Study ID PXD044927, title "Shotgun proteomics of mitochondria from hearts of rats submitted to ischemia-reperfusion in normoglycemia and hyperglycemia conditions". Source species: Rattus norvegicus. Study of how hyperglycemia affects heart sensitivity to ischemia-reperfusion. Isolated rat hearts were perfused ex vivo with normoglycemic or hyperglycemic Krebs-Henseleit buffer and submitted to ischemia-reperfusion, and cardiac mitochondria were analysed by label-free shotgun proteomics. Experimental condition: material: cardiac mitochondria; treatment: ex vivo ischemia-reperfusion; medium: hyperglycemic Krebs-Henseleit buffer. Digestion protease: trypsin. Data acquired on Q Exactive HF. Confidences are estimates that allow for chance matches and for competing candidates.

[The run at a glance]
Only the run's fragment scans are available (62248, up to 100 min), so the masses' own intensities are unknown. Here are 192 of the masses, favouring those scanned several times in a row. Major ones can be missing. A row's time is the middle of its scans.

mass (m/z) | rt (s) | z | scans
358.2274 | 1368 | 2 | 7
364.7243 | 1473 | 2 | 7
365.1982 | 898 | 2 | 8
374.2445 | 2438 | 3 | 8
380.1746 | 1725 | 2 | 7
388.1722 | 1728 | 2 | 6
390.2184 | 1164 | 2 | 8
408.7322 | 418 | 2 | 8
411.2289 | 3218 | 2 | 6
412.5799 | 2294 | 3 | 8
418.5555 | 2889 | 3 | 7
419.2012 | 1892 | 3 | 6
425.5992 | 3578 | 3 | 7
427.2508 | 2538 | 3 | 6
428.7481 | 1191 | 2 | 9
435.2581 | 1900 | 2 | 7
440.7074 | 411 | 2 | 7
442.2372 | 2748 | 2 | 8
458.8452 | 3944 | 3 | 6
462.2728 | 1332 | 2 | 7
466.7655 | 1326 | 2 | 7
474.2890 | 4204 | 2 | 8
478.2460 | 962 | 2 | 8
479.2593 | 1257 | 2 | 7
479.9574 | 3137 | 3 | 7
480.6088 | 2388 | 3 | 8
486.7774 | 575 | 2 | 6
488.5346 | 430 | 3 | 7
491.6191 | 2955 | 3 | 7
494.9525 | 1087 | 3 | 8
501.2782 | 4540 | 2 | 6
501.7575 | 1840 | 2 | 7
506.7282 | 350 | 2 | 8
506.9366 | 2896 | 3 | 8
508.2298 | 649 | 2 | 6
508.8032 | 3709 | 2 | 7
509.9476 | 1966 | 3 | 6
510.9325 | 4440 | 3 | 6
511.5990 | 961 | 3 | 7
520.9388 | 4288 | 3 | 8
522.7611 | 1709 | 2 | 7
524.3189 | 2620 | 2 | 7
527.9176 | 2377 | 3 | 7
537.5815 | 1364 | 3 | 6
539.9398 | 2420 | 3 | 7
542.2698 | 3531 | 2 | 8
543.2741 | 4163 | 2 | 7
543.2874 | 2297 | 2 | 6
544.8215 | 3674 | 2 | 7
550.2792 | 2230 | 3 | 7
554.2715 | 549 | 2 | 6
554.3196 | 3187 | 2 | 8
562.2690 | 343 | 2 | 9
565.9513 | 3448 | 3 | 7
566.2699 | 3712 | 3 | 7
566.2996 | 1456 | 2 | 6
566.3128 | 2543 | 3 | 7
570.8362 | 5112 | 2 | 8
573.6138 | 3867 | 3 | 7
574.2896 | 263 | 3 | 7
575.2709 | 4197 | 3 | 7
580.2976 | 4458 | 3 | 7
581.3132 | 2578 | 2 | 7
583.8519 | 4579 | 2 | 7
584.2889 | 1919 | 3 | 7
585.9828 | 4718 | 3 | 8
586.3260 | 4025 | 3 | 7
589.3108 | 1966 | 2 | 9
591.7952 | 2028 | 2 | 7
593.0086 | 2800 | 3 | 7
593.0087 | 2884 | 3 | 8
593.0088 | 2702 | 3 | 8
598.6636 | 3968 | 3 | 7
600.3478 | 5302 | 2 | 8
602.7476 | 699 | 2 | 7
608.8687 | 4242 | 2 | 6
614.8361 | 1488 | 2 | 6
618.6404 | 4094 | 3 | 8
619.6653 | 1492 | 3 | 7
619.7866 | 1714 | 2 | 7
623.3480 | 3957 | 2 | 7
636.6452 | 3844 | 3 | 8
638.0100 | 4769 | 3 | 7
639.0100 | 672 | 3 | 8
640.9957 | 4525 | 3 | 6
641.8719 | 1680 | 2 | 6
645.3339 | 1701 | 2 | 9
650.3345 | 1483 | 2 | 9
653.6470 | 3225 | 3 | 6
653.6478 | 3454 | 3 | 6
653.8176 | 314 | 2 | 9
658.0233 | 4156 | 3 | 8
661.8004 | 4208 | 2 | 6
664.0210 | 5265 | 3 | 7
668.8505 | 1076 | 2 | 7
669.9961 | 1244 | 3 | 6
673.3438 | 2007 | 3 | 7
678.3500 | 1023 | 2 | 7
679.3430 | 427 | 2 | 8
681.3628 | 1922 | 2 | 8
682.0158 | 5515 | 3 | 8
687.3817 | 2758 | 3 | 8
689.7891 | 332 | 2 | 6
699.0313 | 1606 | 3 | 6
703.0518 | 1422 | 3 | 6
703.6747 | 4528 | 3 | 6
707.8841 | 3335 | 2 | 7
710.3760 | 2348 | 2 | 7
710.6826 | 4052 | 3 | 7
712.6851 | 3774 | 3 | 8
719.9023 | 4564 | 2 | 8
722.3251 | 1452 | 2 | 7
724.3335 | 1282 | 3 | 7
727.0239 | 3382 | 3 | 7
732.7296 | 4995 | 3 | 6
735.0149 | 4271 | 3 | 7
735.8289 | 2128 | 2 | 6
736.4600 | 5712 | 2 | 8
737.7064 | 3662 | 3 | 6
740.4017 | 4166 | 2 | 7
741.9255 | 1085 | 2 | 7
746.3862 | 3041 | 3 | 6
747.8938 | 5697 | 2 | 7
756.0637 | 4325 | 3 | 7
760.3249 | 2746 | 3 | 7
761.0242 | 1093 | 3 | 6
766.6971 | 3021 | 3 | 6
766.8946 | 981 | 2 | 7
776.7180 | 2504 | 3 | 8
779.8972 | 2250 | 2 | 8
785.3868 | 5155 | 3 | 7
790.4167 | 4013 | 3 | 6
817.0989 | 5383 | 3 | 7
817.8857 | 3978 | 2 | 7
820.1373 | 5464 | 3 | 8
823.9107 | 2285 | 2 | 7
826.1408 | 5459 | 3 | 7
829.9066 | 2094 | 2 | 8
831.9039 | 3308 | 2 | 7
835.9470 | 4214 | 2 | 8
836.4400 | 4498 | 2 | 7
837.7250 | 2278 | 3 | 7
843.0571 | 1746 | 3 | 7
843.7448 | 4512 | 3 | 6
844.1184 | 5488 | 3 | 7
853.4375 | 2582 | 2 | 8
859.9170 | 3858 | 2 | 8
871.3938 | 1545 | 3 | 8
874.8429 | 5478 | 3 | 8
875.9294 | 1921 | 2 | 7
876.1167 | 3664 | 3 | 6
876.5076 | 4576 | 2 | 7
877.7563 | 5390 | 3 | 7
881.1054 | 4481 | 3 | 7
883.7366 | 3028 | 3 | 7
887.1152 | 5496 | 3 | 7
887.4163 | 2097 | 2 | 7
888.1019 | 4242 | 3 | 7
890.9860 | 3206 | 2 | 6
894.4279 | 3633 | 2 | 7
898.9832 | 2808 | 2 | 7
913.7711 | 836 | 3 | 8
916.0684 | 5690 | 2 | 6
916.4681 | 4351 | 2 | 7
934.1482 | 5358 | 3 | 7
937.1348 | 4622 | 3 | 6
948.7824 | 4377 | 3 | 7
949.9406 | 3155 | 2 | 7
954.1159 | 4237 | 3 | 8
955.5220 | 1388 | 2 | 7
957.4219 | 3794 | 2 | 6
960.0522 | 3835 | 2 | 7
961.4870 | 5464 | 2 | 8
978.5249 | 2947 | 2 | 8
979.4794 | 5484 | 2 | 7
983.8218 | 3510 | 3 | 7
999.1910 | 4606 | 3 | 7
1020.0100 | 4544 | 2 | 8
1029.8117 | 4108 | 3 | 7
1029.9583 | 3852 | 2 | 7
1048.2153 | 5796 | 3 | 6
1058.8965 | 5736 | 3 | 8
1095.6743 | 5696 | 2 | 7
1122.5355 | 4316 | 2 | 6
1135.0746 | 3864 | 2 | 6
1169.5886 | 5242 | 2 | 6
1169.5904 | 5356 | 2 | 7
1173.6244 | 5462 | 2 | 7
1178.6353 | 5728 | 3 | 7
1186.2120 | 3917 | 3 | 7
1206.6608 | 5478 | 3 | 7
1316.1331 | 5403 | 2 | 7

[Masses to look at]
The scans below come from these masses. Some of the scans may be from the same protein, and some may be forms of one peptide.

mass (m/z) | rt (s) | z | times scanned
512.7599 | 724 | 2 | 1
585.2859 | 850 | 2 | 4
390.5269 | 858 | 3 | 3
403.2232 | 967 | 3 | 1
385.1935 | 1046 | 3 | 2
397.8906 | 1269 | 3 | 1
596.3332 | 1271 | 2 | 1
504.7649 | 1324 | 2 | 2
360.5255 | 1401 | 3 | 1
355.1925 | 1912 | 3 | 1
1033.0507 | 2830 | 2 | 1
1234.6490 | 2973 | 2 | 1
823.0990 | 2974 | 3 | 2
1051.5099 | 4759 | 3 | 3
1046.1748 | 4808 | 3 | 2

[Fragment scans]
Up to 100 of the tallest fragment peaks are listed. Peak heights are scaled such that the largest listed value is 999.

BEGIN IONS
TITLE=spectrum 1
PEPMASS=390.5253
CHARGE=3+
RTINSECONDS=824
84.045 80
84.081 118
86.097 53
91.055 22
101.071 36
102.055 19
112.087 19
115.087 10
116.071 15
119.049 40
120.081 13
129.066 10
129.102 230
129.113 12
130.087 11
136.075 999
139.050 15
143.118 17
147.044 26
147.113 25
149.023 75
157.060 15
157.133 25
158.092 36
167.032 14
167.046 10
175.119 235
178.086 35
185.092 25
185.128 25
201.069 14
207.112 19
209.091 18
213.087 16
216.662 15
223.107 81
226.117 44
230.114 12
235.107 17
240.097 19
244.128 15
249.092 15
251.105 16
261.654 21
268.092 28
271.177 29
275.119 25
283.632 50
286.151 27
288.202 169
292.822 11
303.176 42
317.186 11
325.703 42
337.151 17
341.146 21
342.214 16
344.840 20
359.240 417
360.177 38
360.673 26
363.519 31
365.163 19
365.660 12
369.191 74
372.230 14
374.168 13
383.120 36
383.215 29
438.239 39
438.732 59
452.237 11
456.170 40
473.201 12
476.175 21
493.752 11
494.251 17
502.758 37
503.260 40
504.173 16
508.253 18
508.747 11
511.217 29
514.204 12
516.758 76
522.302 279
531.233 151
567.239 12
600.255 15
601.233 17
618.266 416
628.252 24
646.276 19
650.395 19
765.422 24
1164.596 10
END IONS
Sequence: M(+15.99)EQDKYALR 99%
Fragment matches: Imm-Y at 136.075; y3+ at 359.240; y4+ at 522.302; y1+ at 175.119; y2+ at 288.202; Imm-K-NH3 at 84.081; Imm-E-H2O at 84.045; parent-CH4SO+++ at 369.191; y7-NH3++ at 438.732; Imm-L/I at 86.097; y5++ at 325.703; y8-H2O++ iso1 at 503.260; b4-CH4SO+ at 456.170; y7-H2O++ at 438.239; y8-H2O++ at 502.758; y1-NH3+ at 158.092; Imm-Q at 101.071; y6++ at 383.215; y2-NH3+ at 271.177; int AL at 185.128; int AL-CO at 157.133; y6+ at 765.422; y4++ at 261.654; b3-CH4SO+ at 341.146; Imm-R-NH3 at 112.087; int YA-CO at 207.112; Imm-E at 102.055; y5+ at 650.395; int YA at 235.107; y3-NH3+ at 342.214; b2-CH4SO+ at 213.087; a2+ at 249.092; int DK at 244.128; Imm-R at 129.113; y5-NH3++ at 317.186

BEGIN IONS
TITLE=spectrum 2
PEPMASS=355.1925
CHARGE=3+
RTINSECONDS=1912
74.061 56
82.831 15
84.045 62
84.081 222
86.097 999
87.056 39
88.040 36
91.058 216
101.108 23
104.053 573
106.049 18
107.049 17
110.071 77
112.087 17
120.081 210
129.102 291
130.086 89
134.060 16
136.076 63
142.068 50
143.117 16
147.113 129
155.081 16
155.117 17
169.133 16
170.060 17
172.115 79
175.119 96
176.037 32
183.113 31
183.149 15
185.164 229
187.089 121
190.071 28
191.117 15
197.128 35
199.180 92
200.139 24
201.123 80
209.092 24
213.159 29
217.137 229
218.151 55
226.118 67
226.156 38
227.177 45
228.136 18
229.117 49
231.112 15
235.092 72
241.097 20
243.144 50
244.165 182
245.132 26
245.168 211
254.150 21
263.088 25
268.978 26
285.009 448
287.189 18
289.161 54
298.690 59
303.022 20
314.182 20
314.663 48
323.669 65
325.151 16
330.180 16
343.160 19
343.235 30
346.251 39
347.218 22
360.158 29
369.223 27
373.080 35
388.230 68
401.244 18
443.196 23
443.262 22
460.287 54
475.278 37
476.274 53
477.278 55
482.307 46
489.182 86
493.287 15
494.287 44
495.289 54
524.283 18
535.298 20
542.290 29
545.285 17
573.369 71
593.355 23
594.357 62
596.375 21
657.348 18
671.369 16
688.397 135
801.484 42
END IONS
Sequence: MMLDLNKAK 99%
Fragment matches: Imm-L/I at 86.097; Imm-M at 104.053; y1-H2O+ at 129.102; Imm-K-NH3 at 84.081; y6+ at 688.397; y1+ at 147.113; y1-NH3+ at 130.086; y2-NH3+ at 201.123; a2+ at 235.092; y5+ at 573.369; y1++ at 74.061; y2+ at 218.151; y4+ at 460.287; y7+ at 801.484; Imm-N at 87.056; Imm-D at 88.040; int MLD at 360.158; b2+ at 263.088; y2-H2O+ at 200.139; Imm-K at 101.108; y4-NH3+ at 443.262; int NKA at 314.182; int DLN at 343.160; y5++ at 287.189; y7++ at 401.244; y6-NH3+ at 671.369

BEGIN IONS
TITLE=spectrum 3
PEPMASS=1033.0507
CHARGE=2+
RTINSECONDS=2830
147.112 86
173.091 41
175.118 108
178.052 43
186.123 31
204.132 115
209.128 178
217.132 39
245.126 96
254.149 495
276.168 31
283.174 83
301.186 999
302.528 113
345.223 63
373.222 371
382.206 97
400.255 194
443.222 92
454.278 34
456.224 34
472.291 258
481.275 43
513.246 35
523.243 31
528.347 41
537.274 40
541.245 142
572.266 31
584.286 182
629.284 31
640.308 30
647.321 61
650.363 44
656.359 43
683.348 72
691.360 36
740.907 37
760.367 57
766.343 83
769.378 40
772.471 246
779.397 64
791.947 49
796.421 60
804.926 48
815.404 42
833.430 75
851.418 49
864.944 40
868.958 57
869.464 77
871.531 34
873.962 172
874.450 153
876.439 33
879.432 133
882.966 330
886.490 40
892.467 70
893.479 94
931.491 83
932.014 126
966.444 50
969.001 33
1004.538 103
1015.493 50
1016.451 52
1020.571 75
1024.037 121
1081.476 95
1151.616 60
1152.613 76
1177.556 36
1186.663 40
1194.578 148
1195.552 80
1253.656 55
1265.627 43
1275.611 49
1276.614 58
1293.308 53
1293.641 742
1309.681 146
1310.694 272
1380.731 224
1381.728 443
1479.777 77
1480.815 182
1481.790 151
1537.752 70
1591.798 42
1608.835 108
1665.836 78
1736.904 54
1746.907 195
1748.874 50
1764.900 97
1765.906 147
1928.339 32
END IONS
Sequence: KAQDEGHLSDIVPFKVPGK 90%
Fragment matches: y3+ at 301.186; b12+ at 1293.641; int VPG at 254.149; int PFK at 373.222; b16++ at 882.966; int VPFK at 472.291; y7+ at 772.471; b16-H2O+ at 1746.907; y4+ at 400.255; b16-H2O++ at 873.962; b16-NH3++ at 874.450; b11+ at 1194.578; b16+ iso1 at 1765.906; b10++ at 541.245; b8+ at 879.432; parent-H2O++ at 1024.037; y2+ at 204.132; b16+ at 1764.900; int PF at 245.126; b10+ at 1081.476; b4+ at 443.222; y1+ at 147.112; b7+ at 766.343; y3-H2O+ at 283.174; b17++ at 931.491; b15+ at 1665.836; y16++ at 869.464; b15++ at 833.430; b14+ at 1537.752; b12++ at 647.321; b12-NH3+ at 1276.614; b14-H2O++ at 760.367; b9+ at 966.444; b12-H2O+ at 1275.611; y5+ at 528.347; b14++ at 769.378; y11+ at 1186.663; int PF-CO at 217.132; b11-NH3+ at 1177.556; y8+ at 871.531; y18++ at 969.001; b6+ at 629.284; b5+ at 572.266; y2-H2O+ at 186.123; int FK at 276.168

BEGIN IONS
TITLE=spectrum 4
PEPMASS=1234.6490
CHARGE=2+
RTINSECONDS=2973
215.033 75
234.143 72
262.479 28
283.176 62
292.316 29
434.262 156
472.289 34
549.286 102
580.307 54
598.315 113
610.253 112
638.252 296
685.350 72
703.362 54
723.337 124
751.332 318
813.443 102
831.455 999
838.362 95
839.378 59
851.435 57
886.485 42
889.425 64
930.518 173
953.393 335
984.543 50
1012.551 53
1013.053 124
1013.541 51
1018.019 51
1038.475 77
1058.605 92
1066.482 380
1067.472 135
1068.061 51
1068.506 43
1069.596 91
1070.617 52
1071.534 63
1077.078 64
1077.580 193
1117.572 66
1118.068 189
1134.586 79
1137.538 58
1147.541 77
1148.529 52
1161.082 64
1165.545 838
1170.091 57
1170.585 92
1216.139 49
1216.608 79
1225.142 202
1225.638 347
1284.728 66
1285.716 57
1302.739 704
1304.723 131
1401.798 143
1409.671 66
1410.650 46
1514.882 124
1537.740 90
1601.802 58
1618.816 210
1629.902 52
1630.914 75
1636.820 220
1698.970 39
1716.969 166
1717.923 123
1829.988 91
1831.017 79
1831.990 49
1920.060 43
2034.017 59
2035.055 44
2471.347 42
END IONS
Sequence: AQDEGHLSDIVPFKVPGKDTVSK as its M+1 isotope 99%
Fragment matches: y8+ at 831.455; b11+ at 1165.545; y12+ at 1302.739; b10+ at 1066.482; parent-NH3++ at 1225.638; b9+ at 953.393; b7+ at 751.332; b6+ at 638.252; b15+ at 1636.820; b15-H2O+ at 1618.816; parent-H2O++ at 1225.142; y20++ iso1 at 1077.580; b21++ iso1 at 1118.068; y9+ at 930.518; y16+ at 1716.969; y4+ at 434.262; y13+ at 1401.798; y19++ iso1 at 1013.053; a7+ at 723.337; y14+ at 1514.882; int PGKDTV at 598.315; a6+ at 610.253; y5+ at 549.286; y8-H2O+ at 813.443; b8+ at 838.362; y10+ at 1058.605; b14+ at 1537.740; y21++ at 1134.586; a10+ at 1038.475; b11-H2O+ at 1147.541; y15+ iso1 at 1630.914; y2+ at 234.143; y12-H2O+ at 1284.728; b21++ at 1117.572; b13+ at 1409.671; b22++ at 1161.082; y20++ at 1077.078; int PGK at 283.176; b19+ at 2034.017; y12-NH3+ at 1285.716; y19++ at 1012.551; y15+ at 1629.902; b11-NH3+ at 1148.529; y20-H2O++ at 1068.061; int VPFK at 472.289

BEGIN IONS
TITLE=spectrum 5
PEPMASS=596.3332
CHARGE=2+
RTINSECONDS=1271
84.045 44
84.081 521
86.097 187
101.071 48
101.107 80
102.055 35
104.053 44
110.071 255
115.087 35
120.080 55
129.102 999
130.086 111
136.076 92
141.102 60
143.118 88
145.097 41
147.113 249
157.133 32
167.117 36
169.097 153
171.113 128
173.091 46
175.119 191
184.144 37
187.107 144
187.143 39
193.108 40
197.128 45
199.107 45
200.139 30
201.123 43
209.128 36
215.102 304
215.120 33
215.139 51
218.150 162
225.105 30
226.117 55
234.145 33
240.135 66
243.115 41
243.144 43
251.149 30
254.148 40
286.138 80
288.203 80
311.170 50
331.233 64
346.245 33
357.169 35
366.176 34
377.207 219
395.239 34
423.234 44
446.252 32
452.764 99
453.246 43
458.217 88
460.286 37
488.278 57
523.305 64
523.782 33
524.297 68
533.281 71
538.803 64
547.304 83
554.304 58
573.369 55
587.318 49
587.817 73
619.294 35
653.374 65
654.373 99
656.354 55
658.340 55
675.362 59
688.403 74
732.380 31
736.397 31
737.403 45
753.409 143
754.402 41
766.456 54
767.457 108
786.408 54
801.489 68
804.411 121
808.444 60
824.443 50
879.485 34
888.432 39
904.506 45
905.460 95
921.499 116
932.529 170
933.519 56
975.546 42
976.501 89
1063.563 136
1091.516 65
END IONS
Compared with scan 2, the neutral mass is about 128.10 Da heavier. The peaks in common include scan 2's y1+, y2+, y4+, y5+, y6+ and y7+.
Sequence: KMMLDLNKAK 99%
Fragment matches: y1-H2O+ at 129.102; Imm-K-NH3 at 84.081; y1+ at 147.113; Imm-L/I at 86.097; y8+ at 932.529; y2+ at 218.150; y9+ at 1063.563; y1-NH3+ at 130.086; a1+ at 101.107; y6+ at 688.403; parent-NH3++ at 587.817; y7+ at 801.489; y5+ at 573.369; parent-H2O++ at 587.318; Imm-M at 104.053; y2-NH3+ at 201.123; b2-NH3+ at 243.115; y4+ at 460.286; b5+ at 619.294; y3+ at 346.245; b6+ at 732.380; y2-H2O+ at 200.139
Probably co-isolated: ITAHLVHELR [z=2] - y1+ at 175.119; b2+ at 215.139; y2+ at 288.203; b4+ at 423.234; y4+ at 554.304; y5+ at 653.374; y6+ at 766.456

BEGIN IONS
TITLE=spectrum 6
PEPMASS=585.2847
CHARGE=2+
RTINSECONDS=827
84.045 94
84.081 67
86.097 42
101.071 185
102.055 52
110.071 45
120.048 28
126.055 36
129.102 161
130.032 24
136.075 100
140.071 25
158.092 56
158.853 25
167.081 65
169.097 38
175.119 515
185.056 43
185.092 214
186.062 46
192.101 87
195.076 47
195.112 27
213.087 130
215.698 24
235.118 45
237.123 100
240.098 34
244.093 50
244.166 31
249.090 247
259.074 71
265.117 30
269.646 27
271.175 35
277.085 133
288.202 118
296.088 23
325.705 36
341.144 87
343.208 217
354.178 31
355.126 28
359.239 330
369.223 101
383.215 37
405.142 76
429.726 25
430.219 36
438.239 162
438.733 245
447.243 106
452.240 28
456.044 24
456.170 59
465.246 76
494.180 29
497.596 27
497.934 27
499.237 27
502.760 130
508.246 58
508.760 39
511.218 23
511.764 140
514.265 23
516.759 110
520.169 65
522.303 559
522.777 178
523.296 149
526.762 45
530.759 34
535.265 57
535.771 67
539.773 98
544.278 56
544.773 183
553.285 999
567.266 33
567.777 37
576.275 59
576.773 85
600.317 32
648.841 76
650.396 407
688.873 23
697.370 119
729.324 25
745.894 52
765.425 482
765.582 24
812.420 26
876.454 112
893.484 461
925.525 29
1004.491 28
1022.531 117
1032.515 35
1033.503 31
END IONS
Same neutral mass as scan 1, at another charge and at about the same time. Shared peaks include that scan's y1+, y2+, y3+, y4+, y5+, y5++, y6+ and y6++.
Sequence: M(+15.99)EQDKYALR 99%
Fragment matches: parent-CH4SO++ at 553.285; y4+ at 522.303; y1+ at 175.119; y6+ at 765.425; y7+ at 893.484; y5+ at 650.396; y3+ at 359.239; a2+ at 249.090; y7-NH3++ at 438.733; Imm-Q at 101.071; y7-H2O++ at 438.239; y8++ at 511.764; b2+ at 277.085; b2-CH4SO+ at 213.087; y8-H2O++ at 502.760; y2+ at 288.202; y8+ at 1022.531; y7-NH3+ at 876.454; y7++ at 447.243; Imm-Y at 136.075; Imm-E-H2O at 84.045; b3-CH4SO+ at 341.144; parent-NH3++ at 576.773; b3+ at 405.142; b2-H2O+ at 259.074; Imm-K-NH3 at 84.081; b4+ at 520.169; parent-H2O++ at 576.275; b4-CH4SO+ at 456.170; y1-NH3+ at 158.092; Imm-E at 102.055; int QD at 244.093; Imm-L/I at 86.097; y6++ at 383.215; y5++ at 325.705; y2-NH3+ at 271.175; a1+ at 120.048

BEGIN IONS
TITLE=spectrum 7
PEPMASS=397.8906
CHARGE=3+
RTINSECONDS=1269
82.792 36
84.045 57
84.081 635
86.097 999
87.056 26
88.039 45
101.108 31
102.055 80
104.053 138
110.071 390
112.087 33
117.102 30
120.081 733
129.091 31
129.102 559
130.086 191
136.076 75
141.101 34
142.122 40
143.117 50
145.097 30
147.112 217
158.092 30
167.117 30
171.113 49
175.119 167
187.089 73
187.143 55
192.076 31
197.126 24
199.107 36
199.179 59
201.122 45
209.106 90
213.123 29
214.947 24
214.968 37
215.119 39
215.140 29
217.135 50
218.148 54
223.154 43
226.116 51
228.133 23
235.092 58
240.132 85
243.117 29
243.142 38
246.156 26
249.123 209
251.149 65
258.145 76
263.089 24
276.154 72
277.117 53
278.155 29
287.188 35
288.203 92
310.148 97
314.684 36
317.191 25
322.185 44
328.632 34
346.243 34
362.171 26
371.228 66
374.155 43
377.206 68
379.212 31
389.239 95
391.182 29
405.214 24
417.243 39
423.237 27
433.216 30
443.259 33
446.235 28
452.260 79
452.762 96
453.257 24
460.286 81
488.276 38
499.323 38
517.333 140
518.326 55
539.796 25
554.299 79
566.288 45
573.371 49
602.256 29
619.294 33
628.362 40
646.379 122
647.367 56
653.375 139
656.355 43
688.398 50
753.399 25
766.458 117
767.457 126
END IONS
The same neutral mass as scan 5, in a different charge state and at about the same time. The peaks in common include scan 5's b5+, y1+, y2+, y3+, y4+, y5+ and y6+.
Sequence: KMMLDLNKAK 99%
Fragment matches: Imm-L/I at 86.097; Imm-K-NH3 at 84.081; y1-H2O+ at 129.102; y1+ at 147.112; y1-NH3+ at 130.086; Imm-M at 104.053; b5++ at 310.148; y4+ at 460.286; b3-H2O++ at 187.089; y2+ at 218.148; y6+ at 688.398; y5+ at 573.371; Imm-D at 88.039; y2-NH3+ at 201.122; b3-NH3+ at 374.155; y5++ at 287.188; y3+ at 346.243; y4-NH3+ at 443.259; b5+ at 619.294; a1+ at 101.108; b2-NH3+ at 243.117; b3+ at 391.182; b5-NH3+ at 602.256; Imm-N at 87.056
Probably co-isolated: ITAHLVHELR [z=3] - y1+ at 175.119; b2+ at 215.140; y2+ at 288.203; y3+ at 417.243; y4+ at 554.299; y5+ at 653.375; y6+ at 766.458

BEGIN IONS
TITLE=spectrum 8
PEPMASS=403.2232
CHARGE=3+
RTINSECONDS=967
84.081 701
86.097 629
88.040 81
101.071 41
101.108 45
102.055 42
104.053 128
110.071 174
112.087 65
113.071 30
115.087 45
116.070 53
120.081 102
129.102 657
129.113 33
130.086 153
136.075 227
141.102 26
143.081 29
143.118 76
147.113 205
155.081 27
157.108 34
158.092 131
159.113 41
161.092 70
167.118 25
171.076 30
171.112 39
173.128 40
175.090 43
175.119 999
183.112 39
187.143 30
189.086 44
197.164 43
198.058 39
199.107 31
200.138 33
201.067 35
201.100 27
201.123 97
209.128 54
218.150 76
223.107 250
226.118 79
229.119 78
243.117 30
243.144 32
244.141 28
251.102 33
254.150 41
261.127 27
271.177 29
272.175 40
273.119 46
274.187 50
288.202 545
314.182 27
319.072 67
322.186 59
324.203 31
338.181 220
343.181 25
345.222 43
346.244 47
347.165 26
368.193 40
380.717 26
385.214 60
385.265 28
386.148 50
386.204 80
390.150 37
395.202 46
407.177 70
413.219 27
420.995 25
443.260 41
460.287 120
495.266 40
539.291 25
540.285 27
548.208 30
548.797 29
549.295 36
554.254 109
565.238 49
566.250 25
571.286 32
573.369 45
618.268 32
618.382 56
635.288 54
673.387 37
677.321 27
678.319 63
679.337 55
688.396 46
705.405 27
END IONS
Against scan 5, the neutral mass is about 16.00 Da heavier. Recurring here: that scan's y1+, y2+, y3+, y4+, y5+ and y6+. Moved by the same mass: that scan's b5+ to 635.288.
Sequence: KMM(+15.99)LDLNKAK 95%
Fragment matches: Imm-K-NH3 at 84.081; y1-H2O+ at 129.102; Imm-L/I at 86.097; y1+ at 147.113; y1-NH3+ at 130.086; Imm-M at 104.053; y4+ at 460.287; y2-NH3+ at 201.123; Imm-D at 88.040; y2+ at 218.150; b3+ at 407.177; b5+ at 635.288; y3+ at 346.244; y6+ at 688.396; a1+ at 101.108; y5+ at 573.369; y4-NH3+ at 443.260; b3-NH3+ at 390.150; y2-H2O+ at 200.138; b5-CH4SO+ at 571.286; b5-NH3+ at 618.268; b2-NH3+ at 243.117; int NKA at 314.182; y9++ at 540.285; b3-CH4SO+ at 343.181

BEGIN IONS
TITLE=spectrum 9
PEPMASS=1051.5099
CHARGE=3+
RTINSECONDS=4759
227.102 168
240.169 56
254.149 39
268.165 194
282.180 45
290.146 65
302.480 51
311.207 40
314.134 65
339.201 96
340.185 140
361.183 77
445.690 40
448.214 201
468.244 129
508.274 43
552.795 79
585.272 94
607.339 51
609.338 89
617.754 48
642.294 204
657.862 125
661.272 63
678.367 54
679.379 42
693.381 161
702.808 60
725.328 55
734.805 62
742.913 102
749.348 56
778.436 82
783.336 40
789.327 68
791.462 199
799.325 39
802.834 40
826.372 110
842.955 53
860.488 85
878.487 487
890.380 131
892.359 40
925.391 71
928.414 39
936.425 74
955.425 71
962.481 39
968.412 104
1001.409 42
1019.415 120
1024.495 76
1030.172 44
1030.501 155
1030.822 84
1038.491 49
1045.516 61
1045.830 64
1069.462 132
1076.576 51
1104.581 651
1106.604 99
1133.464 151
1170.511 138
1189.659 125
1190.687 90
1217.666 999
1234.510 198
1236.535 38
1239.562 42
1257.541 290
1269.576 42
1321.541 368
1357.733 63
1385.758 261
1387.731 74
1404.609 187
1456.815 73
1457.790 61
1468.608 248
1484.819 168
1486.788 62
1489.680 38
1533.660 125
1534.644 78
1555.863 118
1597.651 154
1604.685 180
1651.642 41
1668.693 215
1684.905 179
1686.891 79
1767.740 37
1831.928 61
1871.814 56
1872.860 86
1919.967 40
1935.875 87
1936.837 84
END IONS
Sequence: FRLNFLSPELPAVAEFSTNETM(+15.99)GHSADR 99%
Fragment matches: b10+ at 1217.666; b9+ at 1104.581; b7+ at 878.487; y12+ at 1321.541; y12-CH4SO+ at 1257.541; b12+ at 1385.758; y13+ at 1468.608; y15+ at 1668.693; y6+ at 642.294; y4+ at 448.214; b6+ at 791.462; y11+ at 1234.510; int PAV at 268.165; y13-CH4SO+ at 1404.609; y15-CH4SO+ at 1604.685; b15+ at 1684.905; b13+ at 1484.819; int PE at 227.102; b12++ at 693.381; parent-CH4SO+++ iso1 at 1030.501; y14+ at 1597.651; y10+ at 1133.464; int PEL at 340.185; y11-CH4SO+ at 1170.511; y10-CH4SO+ at 1069.462; y8+ at 890.380; int PAVAE at 468.244; y14-CH4SO+ at 1533.660; b11++ at 657.862; y9+ at 1019.415; b14+ at 1555.863; y18++ at 968.412; b13++ at 742.913; int PAVA at 339.201; y5+ at 585.272; b10++ at 609.338; y18+ at 1935.875; b7-H2O+ at 860.488; b14++ at 778.436; b9++ at 552.795; y3+ at 361.183; y18-CH4SO++ at 936.425; y9-CH4SO+ at 955.425; y7+ at 789.327; y2+ at 290.146; int SPE at 314.134; parent-NH3+++ at 1045.830; y12++ at 661.272; y13++ at 734.805; parent-H2O+++ at 1045.516; y13-CH4SO++ at 702.808; y7-CH4SO+ at 725.328; b5+ at 678.367; b15++ at 842.955; int PELPAV at 607.339; y11++ at 617.754; int LPA at 282.180; parent-CH4SO+++ at 1030.172; int PELPA at 508.274; y9-H2O+ at 1001.409; y15-NH3+ at 1651.642; y8++ at 445.690; y14++ at 799.325; b27++ at 1489.680; y16+ at 1767.740

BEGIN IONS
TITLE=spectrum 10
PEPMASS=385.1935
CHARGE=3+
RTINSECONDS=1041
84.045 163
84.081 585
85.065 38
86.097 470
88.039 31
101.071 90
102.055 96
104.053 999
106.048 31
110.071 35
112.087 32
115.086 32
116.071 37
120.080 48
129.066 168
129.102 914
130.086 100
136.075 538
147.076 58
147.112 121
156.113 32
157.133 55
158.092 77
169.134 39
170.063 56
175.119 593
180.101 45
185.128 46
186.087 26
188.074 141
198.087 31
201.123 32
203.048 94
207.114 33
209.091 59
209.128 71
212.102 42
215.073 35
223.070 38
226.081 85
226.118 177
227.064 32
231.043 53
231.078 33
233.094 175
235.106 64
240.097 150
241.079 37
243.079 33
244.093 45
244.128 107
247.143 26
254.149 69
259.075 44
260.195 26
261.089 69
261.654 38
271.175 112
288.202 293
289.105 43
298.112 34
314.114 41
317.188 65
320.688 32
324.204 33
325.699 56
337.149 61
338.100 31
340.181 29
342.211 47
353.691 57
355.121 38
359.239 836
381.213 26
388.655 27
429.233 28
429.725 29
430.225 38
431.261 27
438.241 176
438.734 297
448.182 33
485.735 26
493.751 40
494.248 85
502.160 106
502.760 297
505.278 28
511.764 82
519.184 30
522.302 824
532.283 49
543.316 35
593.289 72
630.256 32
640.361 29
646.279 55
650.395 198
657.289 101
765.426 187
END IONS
Relative to scan 1, the neutral mass is about 16.00 Da lighter. Shared peaks include that scan's y1+, y2+, y3+, y4+, y4++, y5+, y5++ and y6+.
Sequence: MEQDKYALR 99%
Fragment matches: Imm-M at 104.053; y3+ at 359.239; y4+ at 522.302; y1+ at 175.119; Imm-K-NH3 at 84.081; Imm-Y at 136.075; Imm-L/I at 86.097; y7-NH3++ at 438.734; y8-H2O++ at 502.760; y2+ at 288.202; y5+ at 650.395; y6+ at 765.426; y7-H2O++ at 438.241; a2+ at 233.094; Imm-E-H2O at 84.045; y2-NH3+ at 271.175; int DK at 244.128; Imm-E at 102.055; Imm-Q at 101.071; y8++ at 511.764; y1-NH3+ at 158.092; b2+ at 261.089; y5-NH3++ at 317.188; int YA at 235.106; y5++ at 325.699; int AL-CO at 157.133; y3-NH3+ at 342.211; int AL at 185.128; int QD at 244.093; y4++ at 261.654; b2-H2O+ at 243.079; int YA-CO at 207.114; Imm-R-NH3 at 112.087; Imm-D at 88.039; y4-NH3+ at 505.278

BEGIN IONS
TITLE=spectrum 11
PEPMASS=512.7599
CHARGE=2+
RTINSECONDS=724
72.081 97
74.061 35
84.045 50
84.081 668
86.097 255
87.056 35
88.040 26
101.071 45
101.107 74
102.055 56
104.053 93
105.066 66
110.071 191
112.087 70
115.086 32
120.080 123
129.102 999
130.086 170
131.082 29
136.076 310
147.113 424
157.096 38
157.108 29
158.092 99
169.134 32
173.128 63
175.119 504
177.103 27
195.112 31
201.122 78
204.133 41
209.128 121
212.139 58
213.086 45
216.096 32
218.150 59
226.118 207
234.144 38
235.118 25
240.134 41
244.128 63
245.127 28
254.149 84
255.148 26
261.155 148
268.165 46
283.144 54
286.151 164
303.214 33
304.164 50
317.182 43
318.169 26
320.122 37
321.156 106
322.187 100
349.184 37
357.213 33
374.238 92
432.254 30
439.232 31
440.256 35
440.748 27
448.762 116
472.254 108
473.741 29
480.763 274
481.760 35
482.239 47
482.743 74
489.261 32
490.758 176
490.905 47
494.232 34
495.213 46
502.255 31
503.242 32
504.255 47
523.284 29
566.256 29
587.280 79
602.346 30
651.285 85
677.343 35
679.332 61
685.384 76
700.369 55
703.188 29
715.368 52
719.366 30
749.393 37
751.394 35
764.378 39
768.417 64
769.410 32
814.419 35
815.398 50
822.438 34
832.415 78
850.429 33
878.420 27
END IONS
Sequence: KM(+15.99)M(+15.99)LDLNK 99%
Fragment matches: y1-H2O+ at 129.102; Imm-K-NH3 at 84.081; y1+ at 147.113; parent-CH4SO++ at 480.763; Imm-L/I at 86.097; y1-NH3+ at 130.086; y2+ at 261.155; b4-CH4SO+ at 472.254; Imm-M at 104.053; y3+ at 374.238; b5+ at 651.285; b5-CH4SO+ at 587.280; y6-CH4SO+ at 685.384; a1+ at 101.107; y2-NH3+ at 244.128; b2-CH4SO+ at 212.139; b6-CH4SO+ at 700.369; parent-NH3++ at 504.255; b6+ at 764.378; y6+ at 749.393; Imm-N at 87.056; y3-NH3+ at 357.213; y4+ at 489.261; y5+ at 602.346; b7+ at 878.420; Imm-D at 88.040

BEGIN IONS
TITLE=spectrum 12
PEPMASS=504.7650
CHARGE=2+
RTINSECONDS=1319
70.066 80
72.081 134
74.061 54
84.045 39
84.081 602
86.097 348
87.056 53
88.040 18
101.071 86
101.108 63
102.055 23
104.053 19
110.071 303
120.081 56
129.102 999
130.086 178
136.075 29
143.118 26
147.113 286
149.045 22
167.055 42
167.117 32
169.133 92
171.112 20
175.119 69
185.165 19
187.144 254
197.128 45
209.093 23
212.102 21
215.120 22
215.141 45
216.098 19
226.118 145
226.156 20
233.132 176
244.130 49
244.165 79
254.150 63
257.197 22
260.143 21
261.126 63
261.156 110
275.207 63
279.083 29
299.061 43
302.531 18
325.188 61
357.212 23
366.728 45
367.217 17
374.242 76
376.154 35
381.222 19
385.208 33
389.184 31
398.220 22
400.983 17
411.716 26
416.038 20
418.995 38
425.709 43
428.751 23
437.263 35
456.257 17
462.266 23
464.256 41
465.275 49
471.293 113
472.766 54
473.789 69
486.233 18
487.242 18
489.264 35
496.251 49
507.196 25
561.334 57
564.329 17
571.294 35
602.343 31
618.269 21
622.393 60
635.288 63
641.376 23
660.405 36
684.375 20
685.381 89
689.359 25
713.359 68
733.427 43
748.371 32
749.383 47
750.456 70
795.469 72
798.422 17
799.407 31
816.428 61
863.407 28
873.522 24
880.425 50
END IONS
Relative to scan 11, the neutral mass is about 15.99 Da lighter. Recurring here: scan 11's y1+, y2+, y3+, y4+, y5+ and y6+. Shifted by that mass: scan 11's b5+ to 635.288, b6+ to 748.371.
Sequence: KMM(+15.99)LDLNK 99%
Fragment matches: y1-H2O+ at 129.102; Imm-K-NH3 at 84.081; Imm-L/I at 86.097; y1+ at 147.113; y1-NH3+ at 130.086; y2+ at 261.156; y3+ at 374.242; a1+ at 101.108; b5+ at 635.288; y7-CH4SO+ at 816.428; parent-CH4SO++ at 472.766; Imm-N at 87.056; y7+ at 880.425; y2-NH3+ at 244.130; parent-NH3++ at 496.251; y6+ at 749.383; b5-CH4SO+ at 571.294; int M(+15.99)LD at 376.154; y4+ at 489.264; b6+ at 748.371; y5+ at 602.343; y7-NH3+ at 863.407; int MM(+15.99)LD at 507.196; y3-NH3+ at 357.212; b5-NH3+ at 618.269; b2+ at 260.143; b6-CH4SO+ at 684.375; Imm-M at 104.053; Imm-D at 88.040; b7-CH4SO+ at 798.422
Probably co-isolated: RLAEDGAHVVISSR [z=3] - y1+ at 175.119; y4+ at 462.266; y5+ at 561.334; y6+ at 660.405; b7+ at 713.359

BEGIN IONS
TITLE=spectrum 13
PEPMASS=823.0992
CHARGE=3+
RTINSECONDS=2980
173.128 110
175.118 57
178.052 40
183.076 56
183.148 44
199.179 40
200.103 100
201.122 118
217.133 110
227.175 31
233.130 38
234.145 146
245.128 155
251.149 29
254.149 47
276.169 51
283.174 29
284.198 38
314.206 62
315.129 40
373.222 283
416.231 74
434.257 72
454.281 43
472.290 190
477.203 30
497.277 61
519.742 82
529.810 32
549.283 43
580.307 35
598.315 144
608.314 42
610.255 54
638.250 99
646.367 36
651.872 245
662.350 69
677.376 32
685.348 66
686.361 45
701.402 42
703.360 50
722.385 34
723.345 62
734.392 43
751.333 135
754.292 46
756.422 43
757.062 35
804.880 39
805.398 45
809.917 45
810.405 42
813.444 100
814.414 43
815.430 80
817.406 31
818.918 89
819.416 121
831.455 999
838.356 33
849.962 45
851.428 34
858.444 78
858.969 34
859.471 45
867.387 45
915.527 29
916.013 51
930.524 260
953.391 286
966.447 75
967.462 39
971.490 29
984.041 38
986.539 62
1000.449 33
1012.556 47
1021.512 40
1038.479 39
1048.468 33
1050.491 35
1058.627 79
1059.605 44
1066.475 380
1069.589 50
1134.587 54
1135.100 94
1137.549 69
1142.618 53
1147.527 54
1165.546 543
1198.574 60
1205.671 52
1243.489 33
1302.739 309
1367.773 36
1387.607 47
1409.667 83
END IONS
Sequence: AQDEGHLSDIVPFKVPGKDTVSK 99%
Fragment matches: y8+ at 831.455; b11+ at 1165.546; b10+ at 1066.475; y12+ at 1302.739; b9+ at 953.391; int PFK at 373.222; y9+ at 930.524; y12++ at 651.872; int VPFK at 472.290; int PF at 245.128; y2+ at 234.145; int PGKDTV at 598.315; b7+ at 751.333; b15++ iso1 at 819.416; int LS at 201.122; int PF-CO at 217.133; int LS-CO at 173.128; b2+ at 200.103; y8-H2O+ at 813.444; b6+ at 638.250; b15++ at 818.918; b13+ at 1409.667; y10+ at 1058.627; b16-H2O++ at 858.444; y8++ at 416.231; y4+ at 434.257; a11+ at 1137.549; b2-NH3+ at 183.076; y21++ at 1134.587; b11-H2O+ at 1147.527; a6+ at 610.255; y11+ at 1205.671; int FK at 276.169; int VPG at 254.149; y19++ at 1012.556; b15-H2O++ at 809.917; y16-H2O++ at 849.962; y16++ iso1 at 859.471; y7+ at 734.392; y8-NH3+ at 814.414; y5+ at 549.283; y13++ at 701.402; b15-NH3++ at 810.405; b3+ at 315.129; a10+ at 1038.479; y18++ at 984.041; y16++ at 858.969; b10-H2O+ at 1048.468; b8+ at 838.356; y6+ at 677.376; y10++ at 529.810; b9++ at 477.203; y17++ at 915.527; int PGK at 283.174; int HL at 251.149

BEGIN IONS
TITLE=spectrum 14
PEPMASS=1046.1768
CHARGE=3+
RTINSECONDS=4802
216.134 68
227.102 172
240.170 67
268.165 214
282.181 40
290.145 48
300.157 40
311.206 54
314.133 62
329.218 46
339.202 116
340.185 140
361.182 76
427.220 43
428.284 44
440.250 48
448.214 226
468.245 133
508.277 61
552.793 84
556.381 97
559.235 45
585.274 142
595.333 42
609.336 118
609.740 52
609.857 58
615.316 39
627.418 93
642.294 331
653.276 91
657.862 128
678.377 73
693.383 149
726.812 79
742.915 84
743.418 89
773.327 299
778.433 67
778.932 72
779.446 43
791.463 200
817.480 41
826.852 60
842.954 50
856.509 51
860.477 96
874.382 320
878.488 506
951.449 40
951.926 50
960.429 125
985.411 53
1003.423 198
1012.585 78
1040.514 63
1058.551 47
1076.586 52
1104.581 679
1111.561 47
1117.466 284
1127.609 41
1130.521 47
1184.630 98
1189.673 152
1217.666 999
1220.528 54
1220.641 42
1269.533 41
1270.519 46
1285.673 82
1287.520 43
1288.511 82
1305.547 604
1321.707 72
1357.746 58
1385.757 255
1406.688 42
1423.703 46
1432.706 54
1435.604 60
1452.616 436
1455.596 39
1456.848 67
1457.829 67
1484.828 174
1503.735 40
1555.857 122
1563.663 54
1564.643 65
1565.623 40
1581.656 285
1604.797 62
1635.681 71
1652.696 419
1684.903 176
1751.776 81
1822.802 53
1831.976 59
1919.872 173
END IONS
Against scan 9, the neutral mass is about 16.00 Da lighter. Shared peaks include that scan's b14++, b15+, b15++, y2+, y3+, y4+, y5+ and y6+. Shifted by that mass, divided by the ion's charge: scan 9's y8+ to 874.382, y9+ to 1003.423, y10+ to 1117.466, y12+ to 1305.547, y12++ to 653.276.
Sequence: FRLNFLSPELPAVAEFSTNETMGHSADR 99%
Fragment matches: b10+ at 1217.666; b9+ at 1104.581; y12+ at 1305.547; b7+ at 878.488; y13+ at 1452.616; y15+ at 1652.696; y6+ at 642.294; y8+ at 874.382; y14+ at 1581.656; y10+ at 1117.466; b12+ at 1385.757; y4+ at 448.214; int PAV at 268.165; y9+ at 1003.423; b15+ at 1684.903; b13+ at 1484.828; int PE at 227.102; a10+ at 1189.673; b12++ at 693.383; y5+ at 585.274; int PEL at 340.185; int PAVAE at 468.245; b11++ at 657.862; y18++ at 960.429; b14+ at 1555.857; b10++ at 609.336; int PAVA at 339.202; b7-H2O+ at 860.477; y12++ at 653.276; b13++ iso1 at 743.418; b9++ at 552.793; b13++ at 742.915; y12-NH3+ at 1288.511; y16+ at 1751.776; y13++ at 726.812; y3+ at 361.182; b5+ at 678.377; b14++ iso1 at 778.932; y15-NH3+ at 1635.681; b14++ at 778.433; y14-NH3+ at 1564.643; int SPE at 314.133; int PELPA at 508.277; y15++ at 826.852; b16+ at 1831.976; y17+ at 1822.802; y9-H2O+ at 985.411; a9+ at 1076.586; b15++ at 842.954; y2+ at 290.145; b19-H2O++ at 1058.551; y10++ at 559.235; int LSPE at 427.220; int LPA at 282.181; int VAE at 300.157; int PAVAEF at 615.316

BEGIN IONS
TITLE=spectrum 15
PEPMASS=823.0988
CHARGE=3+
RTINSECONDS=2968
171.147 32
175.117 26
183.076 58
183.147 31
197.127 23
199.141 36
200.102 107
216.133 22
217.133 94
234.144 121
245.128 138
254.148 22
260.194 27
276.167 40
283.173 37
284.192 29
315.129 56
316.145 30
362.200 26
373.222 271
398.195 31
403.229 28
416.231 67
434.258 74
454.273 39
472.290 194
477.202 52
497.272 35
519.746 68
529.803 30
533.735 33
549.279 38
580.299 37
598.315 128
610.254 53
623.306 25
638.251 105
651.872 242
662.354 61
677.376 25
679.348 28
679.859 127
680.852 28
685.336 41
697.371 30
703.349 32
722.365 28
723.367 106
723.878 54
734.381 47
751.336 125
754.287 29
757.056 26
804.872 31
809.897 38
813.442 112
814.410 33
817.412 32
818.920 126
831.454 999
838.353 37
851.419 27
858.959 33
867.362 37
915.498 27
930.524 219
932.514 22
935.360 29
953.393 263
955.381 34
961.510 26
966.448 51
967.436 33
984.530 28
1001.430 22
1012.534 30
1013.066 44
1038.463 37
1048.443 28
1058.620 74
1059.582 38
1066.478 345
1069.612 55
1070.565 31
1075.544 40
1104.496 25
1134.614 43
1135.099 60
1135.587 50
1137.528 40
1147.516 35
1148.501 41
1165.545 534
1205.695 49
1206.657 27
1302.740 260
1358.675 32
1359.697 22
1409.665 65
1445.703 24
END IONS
The same precursor as scan 13 and at about the same time. The peaks in common include that scan's y6+, y8+, y8++, y9+, y10+, y11+, y12+ and y12++.
Sequence: AQDEGHLSDIVPFKVPGKDTVSK 99%
Fragment matches: y8+ at 831.454; b11+ at 1165.545; b10+ at 1066.478; int PFK at 373.222; b9+ at 953.393; y12+ at 1302.740; y12++ at 651.872; y9+ at 930.524; int VPFK at 472.290; int PF at 245.128; int PGKDTV at 598.315; b15++ at 818.920; b7+ at 751.336; y2+ at 234.144; y8-H2O+ at 813.442; b2+ at 200.102; b6+ at 638.251; int PF-CO at 217.133; y4+ at 434.258; y10+ at 1058.620; y8++ at 416.231; b13+ at 1409.665; b2-NH3+ at 183.076; b3+ at 315.129; a6+ at 610.254; b9++ at 477.202; y11+ at 1205.695; y6+ at 677.376; int VP at 197.127; int VPG at 254.148; y2-H2O+ at 216.133

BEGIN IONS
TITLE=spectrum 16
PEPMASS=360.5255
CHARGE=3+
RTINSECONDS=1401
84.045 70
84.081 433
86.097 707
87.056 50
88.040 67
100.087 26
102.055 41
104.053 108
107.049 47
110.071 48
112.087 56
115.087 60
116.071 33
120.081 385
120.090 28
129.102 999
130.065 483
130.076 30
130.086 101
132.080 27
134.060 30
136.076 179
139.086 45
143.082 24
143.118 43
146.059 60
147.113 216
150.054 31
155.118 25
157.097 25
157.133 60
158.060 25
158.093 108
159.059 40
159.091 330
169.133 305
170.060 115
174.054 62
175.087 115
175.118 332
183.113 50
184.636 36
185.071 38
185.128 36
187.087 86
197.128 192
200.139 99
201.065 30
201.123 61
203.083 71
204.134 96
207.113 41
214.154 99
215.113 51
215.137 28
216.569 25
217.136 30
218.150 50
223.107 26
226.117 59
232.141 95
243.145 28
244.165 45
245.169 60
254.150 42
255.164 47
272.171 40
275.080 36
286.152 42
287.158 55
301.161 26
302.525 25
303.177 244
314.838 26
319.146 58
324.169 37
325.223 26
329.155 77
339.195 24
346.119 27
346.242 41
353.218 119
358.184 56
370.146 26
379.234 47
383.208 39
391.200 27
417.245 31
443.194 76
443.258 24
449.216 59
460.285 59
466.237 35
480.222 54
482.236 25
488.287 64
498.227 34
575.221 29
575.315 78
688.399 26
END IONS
Against scan 2, this peptide measures about 16.00 Da heavier. Shared peaks include that scan's y1+, y2+, y4+ and y6+.
Sequence: M(+15.99)MLDLNKAK 75% / MM(+15.99)LDLNKAK 20%
Fragment matches, assuming the first: y1-H2O+ at 129.102; Imm-L/I at 86.097; Imm-K-NH3 at 84.081; y1+ at 147.113; Imm-M at 104.053; y1-NH3+ at 130.086; y2-H2O+ at 200.139; b4-CH4SO+ at 443.194; Imm-D at 88.040; y2-NH3+ at 201.123; y4+ at 460.285; Imm-N at 87.056; y2+ at 218.150; y3+ at 346.242; y6+ at 688.399; y4-NH3+ at 443.258

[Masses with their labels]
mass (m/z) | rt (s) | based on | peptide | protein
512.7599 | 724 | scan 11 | KM(+15.99)M(+15.99)LDLNK | Hadhb
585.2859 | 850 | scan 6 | M(+15.99)EQDKYALR | Hadhb
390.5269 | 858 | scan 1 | M(+15.99)EQDKYALR | Hadhb
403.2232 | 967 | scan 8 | KMM(+15.99)LDLNKAK | Hadhb
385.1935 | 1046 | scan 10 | MEQDKYALR | Hadhb
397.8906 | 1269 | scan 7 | KMMLDLNKAK | Hadhb
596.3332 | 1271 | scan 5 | KMMLDLNKAK | Hadhb
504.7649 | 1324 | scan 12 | KMM(+15.99)LDLNK | Hadhb
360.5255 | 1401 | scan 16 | M(+15.99)MLDLNKAK (site uncertain) | Hadhb
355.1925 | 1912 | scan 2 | MMLDLNKAK | Hadhb
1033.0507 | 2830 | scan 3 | KAQDEGHLSDIVPFKVPGK | Hadhb
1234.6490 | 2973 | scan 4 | AQDEGHLSDIVPFKVPGKDTVSK as its M+1 isotope | Hadhb
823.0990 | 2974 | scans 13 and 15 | AQDEGHLSDIVPFKVPGKDTVSK | Hadhb
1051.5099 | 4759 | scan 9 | FRLNFLSPELPAVAEFSTNETM(+15.99)GHSADR | Hadhb
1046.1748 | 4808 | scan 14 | FRLNFLSPELPAVAEFSTNETMGHSADR | Hadhb

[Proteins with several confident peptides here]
- Scans 1, 2, 3, 4, 5, 6, 7, 8, 9, 10, 11, 12, 13, 14, 15 and 16: 7 peptides of Trifunctional enzyme subunit beta, mitochondrial (Hadhb, Q60587). These scans cover residues 182-191, 203-230, 240-248 and 255-278 of its 475 residues.